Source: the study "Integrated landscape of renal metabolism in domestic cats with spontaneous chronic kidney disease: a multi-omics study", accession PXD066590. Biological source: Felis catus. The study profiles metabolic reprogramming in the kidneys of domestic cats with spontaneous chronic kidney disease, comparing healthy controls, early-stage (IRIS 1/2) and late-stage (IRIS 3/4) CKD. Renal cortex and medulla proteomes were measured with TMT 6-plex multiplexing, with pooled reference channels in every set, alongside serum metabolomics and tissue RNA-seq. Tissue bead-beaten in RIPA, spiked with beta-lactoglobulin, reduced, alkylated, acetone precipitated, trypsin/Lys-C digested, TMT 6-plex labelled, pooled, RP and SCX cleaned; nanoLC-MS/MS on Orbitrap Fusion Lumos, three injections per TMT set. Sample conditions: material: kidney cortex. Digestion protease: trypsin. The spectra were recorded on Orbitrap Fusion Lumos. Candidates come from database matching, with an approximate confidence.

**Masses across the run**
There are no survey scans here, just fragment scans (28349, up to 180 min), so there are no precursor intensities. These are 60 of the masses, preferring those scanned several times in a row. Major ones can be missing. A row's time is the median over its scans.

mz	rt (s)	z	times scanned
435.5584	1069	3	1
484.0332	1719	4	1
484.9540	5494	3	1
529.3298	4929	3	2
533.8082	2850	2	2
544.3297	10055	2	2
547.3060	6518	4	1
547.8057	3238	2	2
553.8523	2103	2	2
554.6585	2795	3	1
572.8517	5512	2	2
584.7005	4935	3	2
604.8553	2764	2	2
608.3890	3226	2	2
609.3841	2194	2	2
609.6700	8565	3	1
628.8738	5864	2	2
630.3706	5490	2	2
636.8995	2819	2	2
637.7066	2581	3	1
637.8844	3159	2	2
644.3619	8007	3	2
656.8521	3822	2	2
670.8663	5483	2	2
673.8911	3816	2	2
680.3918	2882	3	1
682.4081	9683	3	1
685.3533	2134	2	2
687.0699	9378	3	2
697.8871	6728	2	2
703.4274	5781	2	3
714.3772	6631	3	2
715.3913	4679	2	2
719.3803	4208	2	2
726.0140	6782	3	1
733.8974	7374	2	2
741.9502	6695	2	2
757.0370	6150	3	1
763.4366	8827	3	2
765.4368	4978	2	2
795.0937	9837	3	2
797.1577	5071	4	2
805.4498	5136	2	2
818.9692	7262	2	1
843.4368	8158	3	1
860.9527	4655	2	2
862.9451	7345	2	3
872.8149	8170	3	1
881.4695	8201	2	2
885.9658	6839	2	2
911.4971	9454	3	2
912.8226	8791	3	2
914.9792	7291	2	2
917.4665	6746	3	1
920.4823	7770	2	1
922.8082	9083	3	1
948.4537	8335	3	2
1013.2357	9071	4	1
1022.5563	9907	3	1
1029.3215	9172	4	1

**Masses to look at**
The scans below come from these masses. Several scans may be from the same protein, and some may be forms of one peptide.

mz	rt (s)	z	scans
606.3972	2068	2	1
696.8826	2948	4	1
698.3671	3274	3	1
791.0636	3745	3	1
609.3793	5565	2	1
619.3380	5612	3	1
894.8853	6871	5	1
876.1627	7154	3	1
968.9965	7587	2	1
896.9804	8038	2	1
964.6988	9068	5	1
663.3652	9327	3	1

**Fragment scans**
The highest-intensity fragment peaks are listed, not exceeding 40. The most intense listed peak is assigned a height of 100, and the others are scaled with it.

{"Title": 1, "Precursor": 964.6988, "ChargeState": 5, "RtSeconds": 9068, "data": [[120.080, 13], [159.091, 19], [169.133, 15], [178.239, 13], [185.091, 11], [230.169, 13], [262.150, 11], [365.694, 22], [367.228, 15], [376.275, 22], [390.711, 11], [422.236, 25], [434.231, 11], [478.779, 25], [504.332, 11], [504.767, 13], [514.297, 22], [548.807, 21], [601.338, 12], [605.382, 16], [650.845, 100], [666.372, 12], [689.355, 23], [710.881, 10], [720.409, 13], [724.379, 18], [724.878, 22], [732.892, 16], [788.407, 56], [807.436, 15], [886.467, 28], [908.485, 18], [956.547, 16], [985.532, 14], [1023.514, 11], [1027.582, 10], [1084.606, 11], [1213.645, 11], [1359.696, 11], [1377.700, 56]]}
Candidates: {"[+229.1629]-HPHELLASADFQPVPSIIGVNNDEYGWLIPSGLDTSDTQK[+229.1629]": "90%"}
Ion assignments:
mz,ion
120.080,Imm-F
159.091,Imm-W
185.091,int. PS
230.169,intact tag
365.694,b4^2+
367.228,b1
376.275,y1
422.236,b5^2+
434.231,b10^3+
478.779,b6^2+
504.332,y2
514.297,b7^2+
548.807,b8-H2O^2+
601.338,b3
605.382,y3
650.845,b10^2+
689.355,y11^2+
720.409,y4
724.379,b11^2+
724.878,b11^2+ M+1
788.407,b12^2+
807.436,y5
886.467,b14^2+
908.485,y6
956.547,b6
1023.514,y7
1027.582,b7
1359.696,y11-H2O
1377.700,y11

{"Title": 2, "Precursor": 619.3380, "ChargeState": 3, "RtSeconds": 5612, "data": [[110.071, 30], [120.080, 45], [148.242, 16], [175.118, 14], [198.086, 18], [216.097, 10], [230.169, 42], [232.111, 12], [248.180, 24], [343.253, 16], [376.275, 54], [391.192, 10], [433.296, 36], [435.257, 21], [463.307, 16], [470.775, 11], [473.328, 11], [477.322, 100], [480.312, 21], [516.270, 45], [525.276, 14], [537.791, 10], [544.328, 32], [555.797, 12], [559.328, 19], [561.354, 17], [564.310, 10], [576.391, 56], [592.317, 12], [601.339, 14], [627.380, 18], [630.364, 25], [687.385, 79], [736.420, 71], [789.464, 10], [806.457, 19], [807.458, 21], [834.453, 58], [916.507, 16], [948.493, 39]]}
Candidates: {"[+229.1629]-LSEAGFNTAC[+57.0215]VTK[+229.1629]": "99%"}
Ion assignments:
mz,ion
120.080,Imm-F
198.086,int. NT-H2O
216.097,int. NT
230.169,intact tag
343.253,b1
376.275,y1
477.322,y2
559.328,b3
576.391,y3
630.364,b4
687.385,b5
736.420,y4
806.457,a6
807.458,y5
834.453,b6
948.493,b7

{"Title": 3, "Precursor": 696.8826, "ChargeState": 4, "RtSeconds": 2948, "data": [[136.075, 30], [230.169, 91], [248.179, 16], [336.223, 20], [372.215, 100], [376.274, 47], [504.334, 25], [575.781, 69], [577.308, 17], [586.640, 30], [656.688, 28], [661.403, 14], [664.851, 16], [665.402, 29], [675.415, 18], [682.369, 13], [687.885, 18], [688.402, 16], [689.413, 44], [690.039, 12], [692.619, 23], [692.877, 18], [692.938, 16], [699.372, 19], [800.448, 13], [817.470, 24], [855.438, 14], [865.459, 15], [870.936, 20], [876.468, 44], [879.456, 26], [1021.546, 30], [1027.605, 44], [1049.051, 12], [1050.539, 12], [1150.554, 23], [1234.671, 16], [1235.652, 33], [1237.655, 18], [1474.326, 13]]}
Candidates: {"[+229.1629]-ERIDEYDYSK[+229.1629]PIQGQQK[+229.1629]": "99%"}
Ion assignments:
mz,ion
136.075,Imm-Y
230.169,intact tag
372.215,b4^2+
376.274,y1
504.334,y2
575.781,b7^2+
586.640,b10^3+
656.688,b12^3+
689.413,y4
692.619,precursor-NH3^4+
692.938,y8^2+
699.372,b13^3+
800.448,y5-NH3
817.470,y5
855.438,b5-NH3
870.936,b10-NH3^2+
879.456,b10^2+
1021.546,y13^2+
1027.605,y7
1150.554,b7

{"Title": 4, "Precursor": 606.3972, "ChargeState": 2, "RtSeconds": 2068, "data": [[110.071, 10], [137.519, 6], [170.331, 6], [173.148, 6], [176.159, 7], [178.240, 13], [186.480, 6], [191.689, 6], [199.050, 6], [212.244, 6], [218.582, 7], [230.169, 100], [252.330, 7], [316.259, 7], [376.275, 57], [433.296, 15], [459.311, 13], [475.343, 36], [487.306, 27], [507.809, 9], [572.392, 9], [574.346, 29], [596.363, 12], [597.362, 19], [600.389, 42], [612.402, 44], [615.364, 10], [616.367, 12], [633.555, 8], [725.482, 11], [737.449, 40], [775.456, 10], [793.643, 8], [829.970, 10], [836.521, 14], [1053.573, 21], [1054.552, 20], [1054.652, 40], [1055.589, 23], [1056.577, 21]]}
Candidates: {"[+229.1629]-GSLIHVK[+229.1629]": "85%", "other": "15%"}
Ion assignments:
mz,ion
110.071,Imm-H
230.169,intact tag
376.275,y1
459.311,a3
475.343,y2
487.306,b3
572.392,a4
600.389,b4
612.402,y3
725.482,y4
737.449,b5
836.521,b6

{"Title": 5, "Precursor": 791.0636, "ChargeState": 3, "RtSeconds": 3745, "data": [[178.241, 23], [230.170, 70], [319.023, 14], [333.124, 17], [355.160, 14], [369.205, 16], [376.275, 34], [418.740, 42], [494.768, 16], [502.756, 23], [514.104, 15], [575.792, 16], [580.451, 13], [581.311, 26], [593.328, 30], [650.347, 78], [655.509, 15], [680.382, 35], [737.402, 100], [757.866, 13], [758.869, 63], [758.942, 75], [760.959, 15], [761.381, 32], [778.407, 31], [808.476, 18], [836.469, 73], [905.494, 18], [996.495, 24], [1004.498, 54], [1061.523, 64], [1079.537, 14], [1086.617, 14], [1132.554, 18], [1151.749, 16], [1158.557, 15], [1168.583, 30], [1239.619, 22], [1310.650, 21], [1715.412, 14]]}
Candidates: {"[+229.1629]-TYSVGVC[+57.0215]TAAAGPEQGGC[+57.0215]K[+229.1629]": "99%"}
Ion assignments:
mz,ion
230.170,intact tag
333.124,int. C[+57.0215]TA
355.160,int. PEQ
376.275,y1
502.756,y7^2+
581.311,b3
593.328,y3
650.347,y4
680.382,b4
737.402,b5
761.381,y5-NH3
778.407,y5
808.476,a6
836.469,b6
996.495,b7
1004.498,y7
1061.523,y8
1079.537,b8-H2O
1132.554,y9
1168.583,b9
1239.619,b10
1310.650,b11

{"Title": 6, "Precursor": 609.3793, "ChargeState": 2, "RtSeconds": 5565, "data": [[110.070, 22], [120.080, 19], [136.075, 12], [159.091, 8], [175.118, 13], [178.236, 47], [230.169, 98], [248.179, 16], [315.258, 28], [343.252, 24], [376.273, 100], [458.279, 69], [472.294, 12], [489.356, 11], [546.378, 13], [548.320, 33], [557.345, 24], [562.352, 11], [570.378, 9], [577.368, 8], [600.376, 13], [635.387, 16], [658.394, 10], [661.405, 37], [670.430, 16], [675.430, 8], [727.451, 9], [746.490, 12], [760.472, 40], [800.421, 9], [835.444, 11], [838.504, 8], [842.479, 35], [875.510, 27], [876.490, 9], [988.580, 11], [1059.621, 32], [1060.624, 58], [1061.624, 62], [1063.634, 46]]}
Candidates: {"[+229.1629]-LDVIGDK[+229.1629]": "99%"}
Ion assignments:
mz,ion
230.169,intact tag
315.258,a1
343.252,b1
376.273,y1
458.279,b2
548.320,y3
557.345,b3
600.376,precursor-H2O^2+
661.405,y4
670.430,b4
727.451,b5
760.472,y5
842.479,b6

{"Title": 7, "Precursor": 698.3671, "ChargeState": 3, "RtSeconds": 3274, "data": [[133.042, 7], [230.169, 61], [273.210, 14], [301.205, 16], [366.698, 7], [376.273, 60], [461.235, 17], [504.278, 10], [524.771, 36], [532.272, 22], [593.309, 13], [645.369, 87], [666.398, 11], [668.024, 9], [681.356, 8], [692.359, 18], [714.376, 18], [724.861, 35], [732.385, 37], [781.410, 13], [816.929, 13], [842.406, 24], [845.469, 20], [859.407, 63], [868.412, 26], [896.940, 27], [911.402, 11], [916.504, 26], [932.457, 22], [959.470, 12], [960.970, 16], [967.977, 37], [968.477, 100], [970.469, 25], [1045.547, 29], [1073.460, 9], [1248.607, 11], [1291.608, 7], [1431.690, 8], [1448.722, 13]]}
Candidates: {"[+229.1629]-AC[+57.0215]ALSIAESC[+57.0215]RPGDK[+229.1629]": "99%"}
Ion assignments:
mz,ion
133.042,Imm-C(cam)
230.169,intact tag
273.210,a1
301.205,b1
376.273,y1
461.235,b2
504.278,a3
524.771,y7^2+
532.272,b3
645.369,y4
681.356,y10^2+
692.359,precursor-H2O^3+
714.376,b5-H2O
724.861,b11^2+
732.385,b5
781.410,y12^2+
816.929,y13^2+
845.469,b6
859.407,b14^2+
896.940,y14^2+
916.504,b7
1045.547,b8
1248.607,y9
1431.690,b11-NH3
1448.722,b11

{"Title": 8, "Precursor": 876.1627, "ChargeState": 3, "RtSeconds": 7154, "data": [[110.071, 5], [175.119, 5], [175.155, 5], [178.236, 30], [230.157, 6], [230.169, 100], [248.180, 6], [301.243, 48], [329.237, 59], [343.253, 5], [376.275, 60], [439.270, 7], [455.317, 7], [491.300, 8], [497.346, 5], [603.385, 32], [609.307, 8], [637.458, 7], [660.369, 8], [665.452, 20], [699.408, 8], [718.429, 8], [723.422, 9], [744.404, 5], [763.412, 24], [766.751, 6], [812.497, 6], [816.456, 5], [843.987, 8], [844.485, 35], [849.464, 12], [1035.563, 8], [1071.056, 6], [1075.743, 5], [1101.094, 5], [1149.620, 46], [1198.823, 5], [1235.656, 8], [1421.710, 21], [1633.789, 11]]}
Candidates: {"[+229.1629]-VPPIK[+229.1629]PN[+0.9840]AGEESVMNLDK[+229.1629]": "98%"}
Ion assignments:
mz,ion
230.169,intact tag
301.243,a1
329.237,b1
376.275,y1
455.317,int. K[+229.1629]P
491.300,y2
497.346,b5^2+
603.385,b7^2+
665.452,int. PPIK[+229.1629]
718.429,y4
723.422,b10-NH3^2+
766.751,y17^3+
849.464,y5
1035.563,y7
1101.094,y16^2+
1149.620,y17^2+
1421.710,y11
1633.789,y13

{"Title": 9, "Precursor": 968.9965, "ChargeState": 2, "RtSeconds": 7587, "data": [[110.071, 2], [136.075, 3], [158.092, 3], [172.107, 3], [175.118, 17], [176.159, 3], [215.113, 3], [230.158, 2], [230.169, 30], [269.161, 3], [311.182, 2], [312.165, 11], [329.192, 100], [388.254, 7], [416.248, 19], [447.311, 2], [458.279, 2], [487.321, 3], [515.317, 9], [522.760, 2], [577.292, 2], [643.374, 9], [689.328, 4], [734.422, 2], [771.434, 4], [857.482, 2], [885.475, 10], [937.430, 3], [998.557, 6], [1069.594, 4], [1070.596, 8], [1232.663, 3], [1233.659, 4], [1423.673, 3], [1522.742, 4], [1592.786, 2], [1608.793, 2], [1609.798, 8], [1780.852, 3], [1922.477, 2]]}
Candidates: {"[+229.1629]-WVQQNIAYFGGDPGR": "99%"}
Ion assignments:
mz,ion
136.075,Imm-Y
158.092,y1-NH3
175.118,y1
215.113,y2-NH3
230.169,intact tag
311.182,y3-H2O
312.165,y3-NH3
329.192,y3
388.254,a1
416.248,b1
487.321,a2
515.317,b2
643.374,b3
771.434,b4
857.482,a5
885.475,b5
998.557,b6
1069.594,b7
1232.663,b8
1233.659,b8 M+1
1608.793,b12

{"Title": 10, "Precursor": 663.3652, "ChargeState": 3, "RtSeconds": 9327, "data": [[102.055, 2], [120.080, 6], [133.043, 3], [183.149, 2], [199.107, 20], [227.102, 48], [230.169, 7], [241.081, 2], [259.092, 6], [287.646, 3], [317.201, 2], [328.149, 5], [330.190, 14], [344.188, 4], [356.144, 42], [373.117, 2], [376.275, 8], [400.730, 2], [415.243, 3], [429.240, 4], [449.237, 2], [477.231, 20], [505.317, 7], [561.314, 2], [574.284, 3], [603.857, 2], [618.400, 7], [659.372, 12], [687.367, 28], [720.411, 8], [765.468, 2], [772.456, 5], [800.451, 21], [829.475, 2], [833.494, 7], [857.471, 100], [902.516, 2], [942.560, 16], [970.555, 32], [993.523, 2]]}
Candidates: {"[+229.1629]-IFTELC[+57.0215]ETFLEK[+229.1629]": "90%"}
Ion assignments:
mz,ion
102.055,Imm-E
120.080,Imm-F
133.043,Imm-C(cam)
230.169,intact tag
376.275,y1
505.317,y2
618.400,y3
720.411,b4
765.468,y4
833.494,b5
993.523,b6

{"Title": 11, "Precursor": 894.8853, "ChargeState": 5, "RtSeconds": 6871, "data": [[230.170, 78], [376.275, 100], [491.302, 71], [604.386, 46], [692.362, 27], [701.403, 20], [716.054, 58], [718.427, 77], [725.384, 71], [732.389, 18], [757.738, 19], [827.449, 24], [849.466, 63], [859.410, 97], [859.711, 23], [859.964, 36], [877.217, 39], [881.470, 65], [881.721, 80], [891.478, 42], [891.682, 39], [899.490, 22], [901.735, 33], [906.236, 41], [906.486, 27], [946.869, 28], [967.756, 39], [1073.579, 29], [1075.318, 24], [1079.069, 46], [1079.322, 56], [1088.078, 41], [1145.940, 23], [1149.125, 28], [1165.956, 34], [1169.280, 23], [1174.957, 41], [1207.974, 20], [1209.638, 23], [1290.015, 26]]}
Compared with scan 7, the neutral mass is about 2377.31 Da heavier. Recurring here: scan 7's b5, b14^2+ and y1.
Candidates: {"[+229.1629]-AC[+57.0215]ALSIAESC[+57.0215]RPGDK[+229.1629]VPPIK[+229.1629]PNAGEESVMNLDK[+229.1629]": "90%"}
Ion assignments:
mz,ion
230.170,intact tag
376.275,y1
491.302,y2
604.386,y3
692.362,b15^3+
701.403,y4-NH3
718.427,y4
725.384,b16^3+
732.389,b5
757.738,b17^3+
849.466,y5
859.410,b14^2+
891.478,precursor-NH3^5+
891.682,precursor-NH3^5+ M+1
946.869,b20^3+
1079.069,b16-NH3^2+
1145.940,b26^3+
1149.125,y17^2+
1174.957,b27^3+
1207.974,b28^3+

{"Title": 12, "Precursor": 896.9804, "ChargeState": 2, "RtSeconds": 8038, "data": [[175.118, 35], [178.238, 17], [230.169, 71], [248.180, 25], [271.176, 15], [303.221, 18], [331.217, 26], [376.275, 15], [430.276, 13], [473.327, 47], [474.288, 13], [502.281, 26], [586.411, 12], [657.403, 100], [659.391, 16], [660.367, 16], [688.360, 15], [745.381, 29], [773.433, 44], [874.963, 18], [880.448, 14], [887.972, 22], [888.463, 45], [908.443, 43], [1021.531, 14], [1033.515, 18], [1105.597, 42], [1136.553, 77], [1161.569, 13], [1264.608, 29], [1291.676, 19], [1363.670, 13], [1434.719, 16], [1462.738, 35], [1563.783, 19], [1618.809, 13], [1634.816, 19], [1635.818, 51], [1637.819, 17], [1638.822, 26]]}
Candidates: {"[+229.1629]-TGNWGYLDQVAALR": "99%"}
Ion assignments:
mz,ion
175.118,y1
230.169,intact tag
271.176,y2-NH3
303.221,a1
331.217,b1
430.276,y4
474.288,a3
502.281,b3
657.403,y6
660.367,a4
688.360,b4
745.381,b5
880.448,a6
887.972,precursor-H2O^2+
888.463,precursor-NH3^2+
908.443,b6
1021.531,b7
1105.597,y10
1136.553,b8
1264.608,b9
1291.676,y11
1363.670,b10
1434.719,b11
1462.738,y13

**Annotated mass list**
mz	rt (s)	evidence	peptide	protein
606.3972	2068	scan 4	[+229.1629]-GSLIHVK[+229.1629]	CES2
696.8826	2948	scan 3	[+229.1629]-ERIDEYDYSK[+229.1629]PIQGQQK[+229.1629]	SDHA
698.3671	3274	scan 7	[+229.1629]-AC[+57.0215]ALSIAESC[+57.0215]RPGDK[+229.1629]	SDHA
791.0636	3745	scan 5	[+229.1629]-TYSVGVC[+57.0215]TAAAGPEQGGC[+57.0215]K[+229.1629]	IGF2R
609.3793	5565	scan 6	[+229.1629]-LDVIGDK[+229.1629]	IGF2R
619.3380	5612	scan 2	[+229.1629]-LSEAGFNTAC[+57.0215]VTK[+229.1629]	SDHA
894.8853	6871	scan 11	[+229.1629]-AC[+57.0215]ALSIAESC[+57.0215]RPGDK[+229.1629]VPPIK[+229.1629]PNAGEESVMNLDK[+229.1629]	SDHA
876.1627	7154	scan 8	[+229.1629]-VPPIK[+229.1629]PN[+0.9840]AGEESVMNLDK[+229.1629]	SDHA
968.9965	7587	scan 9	[+229.1629]-WVQQNIAYFGGDPGR	CES2
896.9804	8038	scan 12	[+229.1629]-TGNWGYLDQVAALR	CES2
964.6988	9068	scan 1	[+229.1629]-HPHELLASADFQPVPSIIGVNNDEYGWLIPSGLDTSDTQK[+229.1629]	CES2
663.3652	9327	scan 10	[+229.1629]-IFTELC[+57.0215]ETFLEK[+229.1629]	TNPO3

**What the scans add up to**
- Scans 1, 4, 9 and 12: 4 peptides of Carboxylic ester hydrolase (CES2, A0ABI7W7D5). These scans cover residues 62-68, 212-240 and 341-380 of its 611 residues.
- Scans 2, 3, 7, 8 and 11: 5 peptides of Succinate dehydrogenase [ubiquinone] flavoprotein subunit, mitochondrial (SDHA, A0ABI7VTC6). These scans cover residues 92-104, 478-510 and 611-627 of its 676 residues.
- Scans 5 and 6: 2 peptides of Insulin like growth factor 2 receptor (IGF2R, A0ABI7ZK70). These scans cover residues 1837-1855 and 2069-2075 of its 2587 residues.